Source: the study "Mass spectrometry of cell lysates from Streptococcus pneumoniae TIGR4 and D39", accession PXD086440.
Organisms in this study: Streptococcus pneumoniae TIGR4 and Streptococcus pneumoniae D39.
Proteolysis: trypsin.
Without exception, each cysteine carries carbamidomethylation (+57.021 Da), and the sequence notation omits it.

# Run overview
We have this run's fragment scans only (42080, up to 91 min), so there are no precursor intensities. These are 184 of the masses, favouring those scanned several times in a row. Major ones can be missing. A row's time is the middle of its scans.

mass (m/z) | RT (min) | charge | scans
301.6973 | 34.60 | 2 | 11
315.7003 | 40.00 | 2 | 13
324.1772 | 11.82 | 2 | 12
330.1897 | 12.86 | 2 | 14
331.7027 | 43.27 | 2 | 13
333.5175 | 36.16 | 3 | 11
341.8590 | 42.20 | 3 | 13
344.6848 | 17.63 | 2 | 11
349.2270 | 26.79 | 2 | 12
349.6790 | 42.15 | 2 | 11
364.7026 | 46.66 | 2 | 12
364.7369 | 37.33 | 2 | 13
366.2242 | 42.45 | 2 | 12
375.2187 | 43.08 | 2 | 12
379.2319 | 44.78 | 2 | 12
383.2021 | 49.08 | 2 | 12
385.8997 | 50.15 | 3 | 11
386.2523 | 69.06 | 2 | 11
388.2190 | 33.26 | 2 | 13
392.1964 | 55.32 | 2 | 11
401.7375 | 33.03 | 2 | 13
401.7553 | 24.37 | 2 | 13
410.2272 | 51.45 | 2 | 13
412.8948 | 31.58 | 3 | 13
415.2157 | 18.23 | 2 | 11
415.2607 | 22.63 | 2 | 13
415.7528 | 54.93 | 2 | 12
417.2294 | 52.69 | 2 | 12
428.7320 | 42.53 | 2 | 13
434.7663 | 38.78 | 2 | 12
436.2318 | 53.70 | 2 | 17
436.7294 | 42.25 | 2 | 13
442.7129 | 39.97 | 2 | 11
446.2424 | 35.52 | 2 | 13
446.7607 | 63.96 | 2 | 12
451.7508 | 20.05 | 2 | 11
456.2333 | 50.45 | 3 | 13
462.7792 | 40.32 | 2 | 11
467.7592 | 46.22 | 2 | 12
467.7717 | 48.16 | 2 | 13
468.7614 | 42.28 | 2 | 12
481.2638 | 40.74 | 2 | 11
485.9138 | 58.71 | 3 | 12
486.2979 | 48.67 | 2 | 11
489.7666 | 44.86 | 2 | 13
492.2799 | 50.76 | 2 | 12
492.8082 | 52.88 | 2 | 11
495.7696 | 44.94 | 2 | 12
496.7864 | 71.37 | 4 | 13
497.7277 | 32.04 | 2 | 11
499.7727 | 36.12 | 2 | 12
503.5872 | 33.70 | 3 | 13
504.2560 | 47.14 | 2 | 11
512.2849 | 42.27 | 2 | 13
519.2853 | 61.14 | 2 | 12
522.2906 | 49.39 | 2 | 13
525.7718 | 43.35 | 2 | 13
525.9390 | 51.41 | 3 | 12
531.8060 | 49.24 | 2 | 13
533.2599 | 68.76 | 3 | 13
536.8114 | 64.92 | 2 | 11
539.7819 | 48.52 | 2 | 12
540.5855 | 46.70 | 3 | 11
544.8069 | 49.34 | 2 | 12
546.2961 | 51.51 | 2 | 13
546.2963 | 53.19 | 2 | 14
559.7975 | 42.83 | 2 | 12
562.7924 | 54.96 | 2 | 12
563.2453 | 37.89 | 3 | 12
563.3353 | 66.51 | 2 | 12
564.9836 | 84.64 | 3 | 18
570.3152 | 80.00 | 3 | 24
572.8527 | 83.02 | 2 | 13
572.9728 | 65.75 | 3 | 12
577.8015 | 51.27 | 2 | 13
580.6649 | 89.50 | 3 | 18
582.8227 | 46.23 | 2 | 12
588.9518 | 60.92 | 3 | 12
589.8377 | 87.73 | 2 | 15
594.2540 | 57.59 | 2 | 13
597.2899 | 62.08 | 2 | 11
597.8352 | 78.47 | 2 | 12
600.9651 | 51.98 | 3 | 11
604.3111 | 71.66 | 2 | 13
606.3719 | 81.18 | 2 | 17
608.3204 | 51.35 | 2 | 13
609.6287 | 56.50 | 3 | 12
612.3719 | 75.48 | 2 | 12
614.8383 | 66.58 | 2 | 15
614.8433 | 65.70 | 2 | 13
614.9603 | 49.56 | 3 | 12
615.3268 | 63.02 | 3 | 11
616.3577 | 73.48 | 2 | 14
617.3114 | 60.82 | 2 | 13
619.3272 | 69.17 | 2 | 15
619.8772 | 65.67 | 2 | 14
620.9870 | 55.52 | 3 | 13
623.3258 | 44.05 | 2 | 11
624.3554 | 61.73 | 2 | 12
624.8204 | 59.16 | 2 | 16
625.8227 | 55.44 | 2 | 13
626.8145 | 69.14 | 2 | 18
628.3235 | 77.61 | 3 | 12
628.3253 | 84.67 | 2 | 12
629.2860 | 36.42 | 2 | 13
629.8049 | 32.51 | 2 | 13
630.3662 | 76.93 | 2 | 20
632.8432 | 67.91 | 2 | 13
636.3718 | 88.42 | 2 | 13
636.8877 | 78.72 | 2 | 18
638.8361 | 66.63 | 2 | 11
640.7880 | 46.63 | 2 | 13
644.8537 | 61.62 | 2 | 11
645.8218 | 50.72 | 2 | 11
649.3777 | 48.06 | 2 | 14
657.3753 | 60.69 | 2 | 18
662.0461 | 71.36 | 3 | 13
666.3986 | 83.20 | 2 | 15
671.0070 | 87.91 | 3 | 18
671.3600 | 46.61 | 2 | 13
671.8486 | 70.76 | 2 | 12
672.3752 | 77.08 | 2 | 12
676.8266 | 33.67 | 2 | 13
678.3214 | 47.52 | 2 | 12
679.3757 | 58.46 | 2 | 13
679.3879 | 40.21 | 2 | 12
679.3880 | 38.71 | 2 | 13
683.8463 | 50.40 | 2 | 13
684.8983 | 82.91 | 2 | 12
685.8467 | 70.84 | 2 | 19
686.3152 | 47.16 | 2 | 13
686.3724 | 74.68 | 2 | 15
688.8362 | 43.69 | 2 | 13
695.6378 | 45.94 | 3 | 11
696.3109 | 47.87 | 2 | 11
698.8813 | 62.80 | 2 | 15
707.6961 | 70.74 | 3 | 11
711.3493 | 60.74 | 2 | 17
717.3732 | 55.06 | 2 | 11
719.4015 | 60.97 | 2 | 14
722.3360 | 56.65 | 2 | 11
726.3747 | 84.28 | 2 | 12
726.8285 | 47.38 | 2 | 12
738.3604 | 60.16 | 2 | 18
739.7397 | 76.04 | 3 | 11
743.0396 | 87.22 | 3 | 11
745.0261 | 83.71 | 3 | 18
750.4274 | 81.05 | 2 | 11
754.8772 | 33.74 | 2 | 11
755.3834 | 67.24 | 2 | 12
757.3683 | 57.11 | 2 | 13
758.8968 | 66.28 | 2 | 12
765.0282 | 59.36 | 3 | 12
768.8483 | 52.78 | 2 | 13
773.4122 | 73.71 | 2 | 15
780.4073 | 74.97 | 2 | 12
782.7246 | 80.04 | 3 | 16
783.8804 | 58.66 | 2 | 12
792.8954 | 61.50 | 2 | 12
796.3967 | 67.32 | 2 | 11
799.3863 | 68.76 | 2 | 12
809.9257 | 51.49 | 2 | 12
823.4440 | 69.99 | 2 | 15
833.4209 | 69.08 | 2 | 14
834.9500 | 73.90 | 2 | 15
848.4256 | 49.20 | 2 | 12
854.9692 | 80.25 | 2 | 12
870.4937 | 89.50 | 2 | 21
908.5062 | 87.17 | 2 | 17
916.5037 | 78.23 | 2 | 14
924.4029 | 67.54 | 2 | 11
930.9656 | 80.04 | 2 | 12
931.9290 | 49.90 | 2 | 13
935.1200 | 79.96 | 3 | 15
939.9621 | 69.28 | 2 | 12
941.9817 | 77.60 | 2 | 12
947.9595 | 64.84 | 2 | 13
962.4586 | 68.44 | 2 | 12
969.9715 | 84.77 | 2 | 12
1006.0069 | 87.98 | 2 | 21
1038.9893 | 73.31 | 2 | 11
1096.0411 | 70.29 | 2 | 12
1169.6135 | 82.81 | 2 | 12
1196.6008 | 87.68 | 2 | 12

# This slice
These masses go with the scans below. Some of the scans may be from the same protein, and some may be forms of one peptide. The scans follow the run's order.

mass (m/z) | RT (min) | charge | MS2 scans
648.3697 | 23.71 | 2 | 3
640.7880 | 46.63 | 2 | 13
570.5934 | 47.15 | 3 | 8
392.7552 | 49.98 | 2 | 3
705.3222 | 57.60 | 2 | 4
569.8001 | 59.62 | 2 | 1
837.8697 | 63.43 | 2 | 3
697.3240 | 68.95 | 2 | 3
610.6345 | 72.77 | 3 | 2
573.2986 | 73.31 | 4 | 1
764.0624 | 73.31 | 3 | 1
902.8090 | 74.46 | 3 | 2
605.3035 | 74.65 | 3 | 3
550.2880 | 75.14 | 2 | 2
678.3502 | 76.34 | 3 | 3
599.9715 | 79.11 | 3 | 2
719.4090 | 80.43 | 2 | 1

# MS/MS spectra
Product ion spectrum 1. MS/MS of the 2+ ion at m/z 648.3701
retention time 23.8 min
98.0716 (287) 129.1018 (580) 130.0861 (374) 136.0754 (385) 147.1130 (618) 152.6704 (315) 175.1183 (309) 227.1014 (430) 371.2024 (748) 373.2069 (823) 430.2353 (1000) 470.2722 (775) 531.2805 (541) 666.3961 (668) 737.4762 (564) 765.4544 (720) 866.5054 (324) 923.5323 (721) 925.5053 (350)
Leading candidate: RVDVPVVTGPEK
Reliability: very high, 99%
Protein: Signal recognition particle receptor FtsY (ftsY, A0A0H2ZPS0)
Peak assignments:
- y1-H2O, 129.10
- y1-NH3, 130.09
- y1, 147.11
- int. PE, 227.10
- b3, 371.20
- y3, 373.21
- y4, 430.24
- b4, 470.27
- y5, 531.28
- b6, 666.40
- b7, 765.45
- b8, 866.51
- b9, 923.53

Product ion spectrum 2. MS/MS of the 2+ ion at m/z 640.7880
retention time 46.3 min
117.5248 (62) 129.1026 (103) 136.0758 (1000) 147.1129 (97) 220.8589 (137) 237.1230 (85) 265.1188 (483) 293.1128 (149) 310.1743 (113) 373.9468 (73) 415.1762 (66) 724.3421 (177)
Leading candidate: YETYGEDLYK
Reliability: high, 90%
Protein: Proline--tRNA ligase (proS, Q97SR1)
Peak assignments:
- y1-H2O, 129.10
- Y immonium, 136.08
- y1, 147.11
- a2, 265.12
- b2, 293.11
- y2, 310.17
- y6, 724.34

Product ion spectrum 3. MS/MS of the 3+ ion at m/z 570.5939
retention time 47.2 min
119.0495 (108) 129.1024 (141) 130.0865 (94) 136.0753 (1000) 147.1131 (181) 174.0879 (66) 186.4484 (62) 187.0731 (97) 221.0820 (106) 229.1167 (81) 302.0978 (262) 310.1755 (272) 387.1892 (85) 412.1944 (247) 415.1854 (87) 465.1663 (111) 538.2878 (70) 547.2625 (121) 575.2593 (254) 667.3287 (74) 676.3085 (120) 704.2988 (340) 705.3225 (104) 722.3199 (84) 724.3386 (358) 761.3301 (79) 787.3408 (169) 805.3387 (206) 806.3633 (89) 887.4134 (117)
Compared with scan 2, this peptide measures about 429.20 Da heavier. Shared peaks include scan 2's y1, y2 and y6. Moved by the same mass: that scan's b2 to 722.32 (b6 here).
Leading candidate: ESGRYETYGEDLYK
Reliability: very high, 99%
Protein: Proline--tRNA ligase (proS, Q97SR1)
Peak assignments:
- y1-H2O, 129.10
- y1-NH3, 130.09
- Y immonium, 136.08
- y1, 147.11
- int. GE, 187.07
- int. DL, 229.12
- int. GED, 302.10
- y2, 310.18
- b4-H2O, 412.19
- y4, 538.29
- b5-H2O, 575.26
- y5, 667.33
- b6-H2O, 704.30
- b6, 722.32
- y6, 724.34
- b7-H2O, 805.34
- y7, 887.41

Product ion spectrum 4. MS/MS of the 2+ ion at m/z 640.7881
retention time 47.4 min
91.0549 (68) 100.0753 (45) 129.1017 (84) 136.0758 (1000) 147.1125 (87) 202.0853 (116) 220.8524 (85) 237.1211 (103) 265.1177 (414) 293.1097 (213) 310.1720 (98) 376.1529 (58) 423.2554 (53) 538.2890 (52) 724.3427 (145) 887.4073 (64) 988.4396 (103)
The same precursor as scan 2. The peaks in common include scan 2's b2, y1, y2 and y6.
Leading candidate: YETYGEDLYK
Reliability: very high, 99%
Protein: Proline--tRNA ligase (proS, Q97SR1)
Peak assignments:
- y1-H2O, 129.10
- Y immonium, 136.08
- y1, 147.11
- a2, 265.12
- b2, 293.11
- y2, 310.17
- y3, 423.26
- y4, 538.29
- y6, 724.34
- y7, 887.41
- y8, 988.44

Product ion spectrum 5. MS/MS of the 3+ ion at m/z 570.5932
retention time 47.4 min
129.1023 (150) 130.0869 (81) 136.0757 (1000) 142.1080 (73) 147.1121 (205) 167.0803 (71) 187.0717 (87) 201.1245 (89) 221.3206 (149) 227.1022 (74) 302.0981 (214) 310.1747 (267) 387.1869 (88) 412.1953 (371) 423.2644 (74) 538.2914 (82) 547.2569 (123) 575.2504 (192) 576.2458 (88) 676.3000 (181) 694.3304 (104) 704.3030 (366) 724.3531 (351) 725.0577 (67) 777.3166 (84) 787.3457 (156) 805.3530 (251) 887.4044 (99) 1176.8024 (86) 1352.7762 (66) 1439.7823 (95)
Same precursor as scan 3 and at about the same time. Recurring here: that scan's y1, y2, y4, y6 and y7.
Leading candidate: ESGRYETYGEDLYK
Reliability: high, 90%
Protein: Proline--tRNA ligase (proS, Q97SR1)
Peak assignments:
- y1-H2O, 129.10
- y1-NH3, 130.09
- Y immonium, 136.08
- y1, 147.11
- int. GE, 187.07
- int. GED, 302.10
- y2, 310.17
- b4-H2O, 412.20
- y3, 423.26
- y4, 538.29
- b5-H2O, 575.25
- b5-NH3, 576.25
- b6-H2O, 704.30
- y6, 724.35
- b7-H2O, 805.35
- y7, 887.40

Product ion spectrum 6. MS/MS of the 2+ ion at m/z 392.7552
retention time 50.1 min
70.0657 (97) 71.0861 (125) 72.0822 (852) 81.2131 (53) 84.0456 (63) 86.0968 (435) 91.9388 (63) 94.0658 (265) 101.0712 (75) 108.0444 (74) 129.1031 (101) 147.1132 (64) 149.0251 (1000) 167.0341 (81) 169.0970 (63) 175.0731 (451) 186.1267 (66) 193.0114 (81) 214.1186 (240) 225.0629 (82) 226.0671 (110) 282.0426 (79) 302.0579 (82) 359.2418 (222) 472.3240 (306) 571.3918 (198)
Leading candidate: GGVVLAIR
Reliability: high, 90%
Protein: Signal recognition particle receptor FtsY (ftsY, A0A0H2ZPS0)
Peak assignments:
- V immonium, 72.08
- L/I immonium, 86.10
- a3, 186.13
- b3, 214.12
- y3, 359.24
- y4, 472.32
- y5, 571.39

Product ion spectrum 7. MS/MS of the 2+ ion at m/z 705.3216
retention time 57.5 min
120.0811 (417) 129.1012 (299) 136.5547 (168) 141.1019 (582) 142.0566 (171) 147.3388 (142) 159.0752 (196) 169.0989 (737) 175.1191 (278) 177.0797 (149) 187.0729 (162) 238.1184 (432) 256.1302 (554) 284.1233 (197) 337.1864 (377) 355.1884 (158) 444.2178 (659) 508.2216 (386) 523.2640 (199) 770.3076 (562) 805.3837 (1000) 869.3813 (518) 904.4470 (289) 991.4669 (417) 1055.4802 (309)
Leading candidate: ADPASVVFDGM[Oxidation]ER
Reliability: very high, 99%
Protein: Signal recognition particle receptor FtsY (ftsY, A0A0H2ZPS0)
Peak assignments:
- F immonium, 120.08
- a2, 159.08
- y1, 175.12
- b2, 187.07
- a3, 256.13
- b3, 284.12
- y4-CH4SO, 444.22
- y4, 508.22
- y6, 770.31
- y7-CH4SO, 805.38
- y7, 869.38
- y8-CH4SO, 904.45
- y9, 1055.48

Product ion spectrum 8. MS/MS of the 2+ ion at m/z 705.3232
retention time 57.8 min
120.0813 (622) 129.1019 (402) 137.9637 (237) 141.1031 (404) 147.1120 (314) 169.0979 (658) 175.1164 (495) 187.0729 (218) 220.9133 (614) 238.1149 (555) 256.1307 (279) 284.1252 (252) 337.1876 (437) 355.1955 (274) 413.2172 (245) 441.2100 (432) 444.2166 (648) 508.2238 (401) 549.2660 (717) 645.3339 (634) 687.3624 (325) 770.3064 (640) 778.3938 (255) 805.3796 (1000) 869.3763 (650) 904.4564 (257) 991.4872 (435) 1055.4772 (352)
Same precursor as scan 7 and at about the same time. The peaks in common include that scan's b2, b3, y1, y4, y6, y7 and y9.
Leading candidate: ADPASVVFDGM[Oxidation]ER
Reliability: very high, 99%
Protein: Signal recognition particle receptor FtsY (ftsY, A0A0H2ZPS0)
Peak assignments:
- F immonium, 120.08
- y1, 175.12
- b2, 187.07
- a3, 256.13
- b3, 284.13
- int. PASV, 355.20
- y4-CH4SO, 444.22
- y4, 508.22
- y6, 770.31
- y7-CH4SO, 805.38
- y7, 869.38
- y9, 1055.48

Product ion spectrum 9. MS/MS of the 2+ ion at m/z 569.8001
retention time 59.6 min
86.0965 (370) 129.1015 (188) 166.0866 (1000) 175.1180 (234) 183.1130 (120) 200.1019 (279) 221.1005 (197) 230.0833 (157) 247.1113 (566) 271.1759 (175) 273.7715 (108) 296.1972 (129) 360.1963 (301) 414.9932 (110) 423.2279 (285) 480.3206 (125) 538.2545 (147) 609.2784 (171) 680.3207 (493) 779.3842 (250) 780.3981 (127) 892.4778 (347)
Leading candidate: VM[Oxidation]LVAADTFR
Reliability: very high, 99%
Protein: Signal recognition particle receptor FtsY (ftsY, A0A0H2ZPS0)
Peak assignments:
- L/I immonium, 86.10
- y1, 175.12
- b2-CH4SO, 183.11
- b2, 247.11
- b3, 360.20
- y3, 423.23
- y4, 538.25
- y6, 680.32
- y7, 779.38
- y8, 892.48

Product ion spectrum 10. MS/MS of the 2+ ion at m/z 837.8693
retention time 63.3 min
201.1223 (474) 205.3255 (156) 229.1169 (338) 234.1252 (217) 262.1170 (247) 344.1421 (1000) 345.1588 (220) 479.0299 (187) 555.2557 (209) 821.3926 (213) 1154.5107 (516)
Leading candidate: IDDIGEFNSENFM[Oxidation]K
Reliability: low, 60%
Protein: Signal recognition particle receptor FtsY (ftsY, A0A0H2ZPS0), if the peptide is right
Peak assignments:
- a2, 201.12
- b2, 229.12
- int. FN-CO, 234.13
- int. FN, 262.12
- b3, 344.14
- y4, 555.26
- y10-CH4SO, 1154.51

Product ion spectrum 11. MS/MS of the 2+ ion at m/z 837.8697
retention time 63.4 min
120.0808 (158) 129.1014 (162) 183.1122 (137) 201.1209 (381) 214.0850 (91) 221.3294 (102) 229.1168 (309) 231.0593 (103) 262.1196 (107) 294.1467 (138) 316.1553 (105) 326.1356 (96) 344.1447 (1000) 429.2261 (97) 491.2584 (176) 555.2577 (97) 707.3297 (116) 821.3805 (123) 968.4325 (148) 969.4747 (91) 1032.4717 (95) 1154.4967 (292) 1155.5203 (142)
Leading candidate: IDDIGEFNSENFM[Oxidation]K
Reliability: high, 90%
Protein: Signal recognition particle receptor FtsY (ftsY, A0A0H2ZPS0)
Peak assignments:
- F immonium, 120.08
- y1-H2O, 129.10
- a2, 201.12
- b2, 229.12
- int. DD, 231.06
- int. FN, 262.12
- y2, 294.15
- a3, 316.16
- b3-H2O, 326.14
- b3, 344.14
- y4-CH4SO, 491.26
- y4, 555.26
- y7-CH4SO, 821.38

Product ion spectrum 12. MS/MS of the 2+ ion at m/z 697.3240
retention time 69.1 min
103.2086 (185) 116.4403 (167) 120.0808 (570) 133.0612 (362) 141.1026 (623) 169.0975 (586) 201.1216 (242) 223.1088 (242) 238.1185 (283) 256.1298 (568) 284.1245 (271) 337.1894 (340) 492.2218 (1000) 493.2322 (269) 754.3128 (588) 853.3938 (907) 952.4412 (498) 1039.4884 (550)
Relative to scan 7, the neutral mass is about 16.00 Da lighter. Recurring here: scan 7's b3. Shifted by that mass: scan 7's y4 to 492.22, y6 to 754.31, y7 to 853.39, y9 to 1039.49.
Leading candidate: ADPASVVFDGMER
Reliability: very high, 99%
Protein: Signal recognition particle receptor FtsY (ftsY, A0A0H2ZPS0)
Peak assignments:
- F immonium, 120.08
- int. PA-CO, 141.10
- int. PA, 169.10
- a3, 256.13
- b3, 284.12
- y4, 492.22
- y6, 754.31
- y7, 853.39
- y8, 952.44
- y9, 1039.49

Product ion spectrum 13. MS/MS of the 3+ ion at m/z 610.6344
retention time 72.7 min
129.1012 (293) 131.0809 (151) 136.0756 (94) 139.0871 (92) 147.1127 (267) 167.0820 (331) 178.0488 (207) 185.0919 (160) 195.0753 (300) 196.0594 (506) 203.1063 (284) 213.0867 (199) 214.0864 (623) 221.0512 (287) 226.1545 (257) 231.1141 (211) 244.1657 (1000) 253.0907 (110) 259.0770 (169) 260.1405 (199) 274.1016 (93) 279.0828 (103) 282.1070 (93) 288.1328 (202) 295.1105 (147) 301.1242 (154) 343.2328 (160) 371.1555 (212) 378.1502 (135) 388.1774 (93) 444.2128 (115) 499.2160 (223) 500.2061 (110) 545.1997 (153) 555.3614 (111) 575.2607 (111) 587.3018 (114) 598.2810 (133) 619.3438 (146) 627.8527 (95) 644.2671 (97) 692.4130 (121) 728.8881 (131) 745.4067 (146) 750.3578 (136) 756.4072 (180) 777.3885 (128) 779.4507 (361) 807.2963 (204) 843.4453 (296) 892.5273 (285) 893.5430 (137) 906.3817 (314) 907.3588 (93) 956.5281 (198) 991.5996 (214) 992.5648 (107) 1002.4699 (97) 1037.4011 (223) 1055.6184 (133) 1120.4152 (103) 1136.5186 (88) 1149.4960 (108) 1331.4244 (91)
Leading candidate: EM[Oxidation]PSDAQVISHALM[Oxidation]LR
Reliability: high, 90%
Protein: Proline--tRNA ligase (proS, Q97SR1)
Peak assignments:
- b2-CH4SO, 213.09
- b2-H2O, 259.08
- y5-CH4SO, 555.36
- y11-NH3 2+, 619.34
- y11 2+, 627.85
- y6-CH4SO, 692.41
- y13 2+, 728.89
- y6, 756.41
- y7-CH4SO, 779.45
- y7, 843.45
- y8-CH4SO, 892.53
- y8, 956.53
- y9-CH4SO, 991.60
- y9, 1055.62

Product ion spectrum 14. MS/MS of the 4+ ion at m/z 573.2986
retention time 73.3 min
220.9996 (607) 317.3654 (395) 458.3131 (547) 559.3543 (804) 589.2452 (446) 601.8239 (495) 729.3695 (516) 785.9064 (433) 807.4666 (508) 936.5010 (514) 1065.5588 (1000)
Leading candidate: EKSDFILGPTHEETFTAIVR
Reliability: high, 90%
Protein: Proline--tRNA ligase (proS, Q97SR1)
Peak assignments:
- y4, 458.31
- y5, 559.35
- y13 2+, 729.37
- y14 2+, 785.91
- y7, 807.47
- y8, 936.50
- y9, 1065.56

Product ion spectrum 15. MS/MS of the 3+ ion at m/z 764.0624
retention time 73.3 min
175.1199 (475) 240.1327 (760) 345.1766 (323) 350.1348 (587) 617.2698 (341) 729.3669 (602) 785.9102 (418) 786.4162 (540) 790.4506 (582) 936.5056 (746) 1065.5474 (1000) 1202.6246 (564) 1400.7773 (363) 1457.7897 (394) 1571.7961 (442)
The same neutral mass as scan 14, in a different charge state and at about the same time. Shared peaks include that scan's y8, y9, y13 2+ and y14 2+.
Leading candidate: EKSDFILGPTHEETFTAIVR
Reliability: high, 90%
Protein: Proline--tRNA ligase (proS, Q97SR1)
Peak assignments:
- y1, 175.12
- b2-H2O, 240.13
- b3, 345.18
- int. SDF, 350.13
- y13 2+, 729.37
- y14 2+, 785.91
- y14 2+ iso1, 786.42
- y7-NH3, 790.45
- y8, 936.51
- y9, 1065.55
- y10, 1202.62

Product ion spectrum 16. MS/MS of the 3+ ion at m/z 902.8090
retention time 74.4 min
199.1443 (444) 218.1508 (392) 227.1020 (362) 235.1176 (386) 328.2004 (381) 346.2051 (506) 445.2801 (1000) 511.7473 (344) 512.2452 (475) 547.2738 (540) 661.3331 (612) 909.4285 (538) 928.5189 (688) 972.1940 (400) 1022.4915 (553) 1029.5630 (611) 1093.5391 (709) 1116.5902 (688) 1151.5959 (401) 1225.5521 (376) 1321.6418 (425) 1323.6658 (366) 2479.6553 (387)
Leading candidate: VVPEAPHETFLALDASTGQNALVQAK
Reliability: high, 90%
Protein: Signal recognition particle receptor FtsY (ftsY, A0A0H2ZPS0)
Peak assignments:
- b2, 199.14
- y2, 218.15
- y3, 346.21
- y4, 445.28
- y9, 928.52
- y10, 1029.56
- y11, 1116.59

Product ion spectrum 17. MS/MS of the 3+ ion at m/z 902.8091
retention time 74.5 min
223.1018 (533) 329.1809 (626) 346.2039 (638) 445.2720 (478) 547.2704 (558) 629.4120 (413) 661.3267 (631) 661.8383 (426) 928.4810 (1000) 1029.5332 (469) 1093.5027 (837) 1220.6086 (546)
Leading candidate: VVPEAPHETFLALDASTGQNALVQAK
Reliability: low, 60%
Protein: Signal recognition particle receptor FtsY (ftsY, A0A0H2ZPS0), if the peptide is right
Peak assignments:
- y3-NH3, 329.18
- y3, 346.20
- y4, 445.27
- b11, 1220.61

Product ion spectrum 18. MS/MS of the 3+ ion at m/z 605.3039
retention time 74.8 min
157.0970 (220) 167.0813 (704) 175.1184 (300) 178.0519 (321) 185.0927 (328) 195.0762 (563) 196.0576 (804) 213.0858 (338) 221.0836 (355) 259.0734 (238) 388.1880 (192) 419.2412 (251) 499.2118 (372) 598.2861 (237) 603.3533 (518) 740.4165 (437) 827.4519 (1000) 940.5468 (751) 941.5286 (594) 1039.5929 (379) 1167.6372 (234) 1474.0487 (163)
Relative to scan 13, the neutral mass is about 15.99 Da lighter. Shifted by that mass: scan 13's y6 to 740.42, y7 to 827.45, y8 to 940.55.
Leading candidate: EM[Oxidation]PSDAQVISHALMLR
Reliability: high, 90%
Protein: Proline--tRNA ligase (proS, Q97SR1)
Peak assignments:
- int. PS-CO, 157.10
- int. PS-H2O, 167.08
- y1, 175.12
- int. PS, 185.09
- b2-CH4SO, 213.09
- b2-H2O, 259.07
- y3, 419.24
- int. PSDAQ, 499.21
- y5, 603.35
- y6, 740.42
- y7, 827.45
- y8, 940.55
- y9, 1039.59
- y10, 1167.64

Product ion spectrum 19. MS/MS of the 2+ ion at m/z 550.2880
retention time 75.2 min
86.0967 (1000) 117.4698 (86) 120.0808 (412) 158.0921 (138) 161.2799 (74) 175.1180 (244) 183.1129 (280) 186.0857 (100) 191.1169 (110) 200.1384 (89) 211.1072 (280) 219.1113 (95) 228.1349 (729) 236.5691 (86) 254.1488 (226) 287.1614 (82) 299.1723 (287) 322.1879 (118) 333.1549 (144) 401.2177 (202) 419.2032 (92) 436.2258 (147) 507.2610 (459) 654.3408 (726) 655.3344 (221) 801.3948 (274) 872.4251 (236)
Leading candidate: LNAFFANFR
Reliability: very high, 99%
Protein: Signal recognition particle receptor FtsY (ftsY, A0A0H2ZPS0)
Peak assignments:
- L/I immonium, 86.10
- F immonium, 120.08
- y1-NH3, 158.09
- y1, 175.12
- int. NA, 186.09
- int. AF-CO, 191.12
- a2, 200.14
- b2-NH3, 211.11
- int. AF, 219.11
- b2, 228.13
- b3, 299.17
- y2, 322.19
- int. NAF, 333.15
- y3-NH3, 419.20
- y3, 436.23
- y4, 507.26
- y5, 654.34
- y6, 801.39
- y7, 872.43

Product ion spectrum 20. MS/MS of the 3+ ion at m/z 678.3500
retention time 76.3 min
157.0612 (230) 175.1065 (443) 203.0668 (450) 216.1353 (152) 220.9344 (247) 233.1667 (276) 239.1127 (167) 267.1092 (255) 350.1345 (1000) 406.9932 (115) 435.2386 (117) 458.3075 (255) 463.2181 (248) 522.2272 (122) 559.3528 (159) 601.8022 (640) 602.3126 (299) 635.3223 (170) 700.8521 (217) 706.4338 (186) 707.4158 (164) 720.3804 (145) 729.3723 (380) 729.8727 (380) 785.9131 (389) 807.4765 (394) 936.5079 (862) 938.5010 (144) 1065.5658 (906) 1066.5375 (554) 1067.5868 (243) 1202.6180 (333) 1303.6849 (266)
Compared with scan 14, the neutral mass is about 257.14 Da lighter. Recurring here: that scan's y4, y5, y7, y8, y9, y13 2+ and y14 2+.
Leading candidate: SDFILGPTHEETFTAIVR
Reliability: very high, 99%
Protein: Proline--tRNA ligase (proS, Q97SR1)
Peak assignments:
- b2, 203.07
- int. TH, 239.11
- int. HE, 267.11
- b3, 350.13
- y4, 458.31
- b4, 463.22
- y5, 559.35
- y10 2+, 601.80
- y12 2+, 700.85
- y6, 706.43
- y13-H2O 2+, 720.38
- y13 2+, 729.37
- y13 2+ iso1, 729.87
- y14 2+, 785.91
- y7, 807.48
- y8, 936.51
- y9, 1065.57
- y10, 1202.62
- y11, 1303.68

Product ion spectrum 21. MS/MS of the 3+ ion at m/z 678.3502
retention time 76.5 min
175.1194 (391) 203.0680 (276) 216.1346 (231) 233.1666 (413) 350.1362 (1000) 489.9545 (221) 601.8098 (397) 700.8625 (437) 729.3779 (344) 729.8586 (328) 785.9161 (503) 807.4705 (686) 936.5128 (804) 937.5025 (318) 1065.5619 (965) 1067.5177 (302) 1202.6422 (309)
Same precursor as scan 20 and at about the same time. The peaks in common include that scan's b3, y7, y8, y9, y10 2+, y12 2+, y13 2+ and y14 2+.
Leading candidate: SDFILGPTHEETFTAIVR
Reliability: very high, 99%
Protein: Proline--tRNA ligase (proS, Q97SR1)
Peak assignments:
- y1, 175.12
- b2, 203.07
- b3, 350.14
- y10 2+, 601.81
- y12 2+, 700.86
- y13 2+, 729.38
- y14 2+, 785.92
- y7, 807.47
- y8, 936.51
- y9, 1065.56

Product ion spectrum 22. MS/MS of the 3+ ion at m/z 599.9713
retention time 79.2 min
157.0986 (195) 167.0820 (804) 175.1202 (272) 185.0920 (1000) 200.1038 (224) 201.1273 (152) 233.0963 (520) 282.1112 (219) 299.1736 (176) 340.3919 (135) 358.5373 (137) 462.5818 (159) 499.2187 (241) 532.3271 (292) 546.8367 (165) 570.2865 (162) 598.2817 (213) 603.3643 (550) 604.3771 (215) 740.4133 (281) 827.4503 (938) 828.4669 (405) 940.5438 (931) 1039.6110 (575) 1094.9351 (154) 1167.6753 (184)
Compared with scan 18, this peptide measures about 16.00 Da lighter. Shared peaks include scan 18's y1, y5, y6, y7, y8 and y9.
Leading candidate: EMPSDAQVISHALMLR
Reliability: very high, 99%
Protein: Proline--tRNA ligase (proS, Q97SR1)
Peak assignments:
- int. PS-CO, 157.10
- int. PS-H2O, 167.08
- y1, 175.12
- int. PS, 185.09
- int. AQ, 200.10
- a2, 233.10
- int. AQV, 299.17
- int. PSDAQ, 499.22
- y4, 532.33
- b11 2+, 598.28
- y5, 603.36
- y6, 740.41
- y7, 827.45
- y8, 940.54
- y9, 1039.61
- y10, 1167.68

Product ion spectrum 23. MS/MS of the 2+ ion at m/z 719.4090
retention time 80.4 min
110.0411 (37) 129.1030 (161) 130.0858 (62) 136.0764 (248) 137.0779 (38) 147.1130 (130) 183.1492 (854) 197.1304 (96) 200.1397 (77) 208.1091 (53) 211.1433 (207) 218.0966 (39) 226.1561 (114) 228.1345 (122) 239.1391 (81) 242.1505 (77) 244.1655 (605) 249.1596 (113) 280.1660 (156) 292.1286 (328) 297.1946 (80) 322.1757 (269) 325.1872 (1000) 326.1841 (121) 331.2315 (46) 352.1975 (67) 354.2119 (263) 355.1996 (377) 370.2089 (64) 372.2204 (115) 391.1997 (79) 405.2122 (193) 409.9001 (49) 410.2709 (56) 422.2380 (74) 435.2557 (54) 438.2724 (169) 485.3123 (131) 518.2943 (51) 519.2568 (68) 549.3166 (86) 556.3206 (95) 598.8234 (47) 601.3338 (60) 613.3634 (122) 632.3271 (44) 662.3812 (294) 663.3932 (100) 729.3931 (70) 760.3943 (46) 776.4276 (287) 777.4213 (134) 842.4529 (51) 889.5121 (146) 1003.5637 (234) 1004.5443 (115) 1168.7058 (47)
Leading candidate: [Gln->pyro-Glu]-QLPLNLYQIQPK
Reliability: very high, 99%
Protein: Proline--tRNA ligase (proS, Q97SR1)
Peak assignments:
- y1-H2O, 129.10
- y1-NH3, 130.09
- Y immonium, 136.08
- Y immonium iso1, 137.08
- y1, 147.11
- a2, 197.13
- y2-H2O, 226.16
- y2, 244.17
- b3, 322.18
- int. PLN, 325.19
- y3-H2O, 354.21
- y3-NH3, 355.20
- int. QIQ, 370.21
- y3, 372.22
- int. NLY, 391.20
- int. LYQ, 405.21
- b4, 435.26
- int. LPLN, 438.27
- y4, 485.31
- int. LYQI, 518.29
- int. NLYQ, 519.26
- int. PLNLY, 601.33
- y5, 613.36
- b6, 662.38
- int. PLNLYQ, 729.39
- y6, 776.43
- y7, 889.51
- y8, 1003.56

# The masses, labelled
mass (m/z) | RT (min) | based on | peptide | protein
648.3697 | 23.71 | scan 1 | RVDVPVVTGPEK | ftsY
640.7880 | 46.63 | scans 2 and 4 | YETYGEDLYK | proS
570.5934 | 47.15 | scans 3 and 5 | ESGRYETYGEDLYK | proS
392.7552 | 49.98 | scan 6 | GGVVLAIR | ftsY
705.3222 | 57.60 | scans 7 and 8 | ADPASVVFDGM[Oxidation]ER | ftsY
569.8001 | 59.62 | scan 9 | VM[Oxidation]LVAADTFR | ftsY
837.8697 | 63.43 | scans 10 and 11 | IDDIGEFNSENFM[Oxidation]K | ftsY
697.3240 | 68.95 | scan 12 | ADPASVVFDGMER | ftsY
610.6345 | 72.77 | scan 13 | EM[Oxidation]PSDAQVISHALM[Oxidation]LR | proS
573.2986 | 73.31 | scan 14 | EKSDFILGPTHEETFTAIVR | proS
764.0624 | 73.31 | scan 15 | EKSDFILGPTHEETFTAIVR | proS
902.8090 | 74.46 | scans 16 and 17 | VVPEAPHETFLALDASTGQNALVQAK | ftsY
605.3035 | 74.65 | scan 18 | EM[Oxidation]PSDAQVISHALMLR | proS
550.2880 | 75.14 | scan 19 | LNAFFANFR | ftsY
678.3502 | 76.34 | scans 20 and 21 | SDFILGPTHEETFTAIVR | proS
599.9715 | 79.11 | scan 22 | EMPSDAQVISHALMLR | proS
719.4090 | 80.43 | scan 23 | [Gln->pyro-Glu]-QLPLNLYQIQPK | proS

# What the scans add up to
- Scans 1, 6, 7, 8, 9, 11, 12, 16 and 19: 7 peptides of Signal recognition particle receptor FtsY (ftsY, A0A0H2ZPS0). These scans cover residues 139-147, 252-261, 274-298, 335-360, 382-389 and 405-418 of its 425 residues. Scans 10 and 17 may belong here too.
- Scans 2, 3, 4, 5, 13, 14, 15, 18, 20, 21, 22 and 23: 6 peptides of Proline--tRNA ligase (proS, Q97SR1). These scans cover residues 13-28, 82-95, 100-119 and 127-138 of its 617 residues.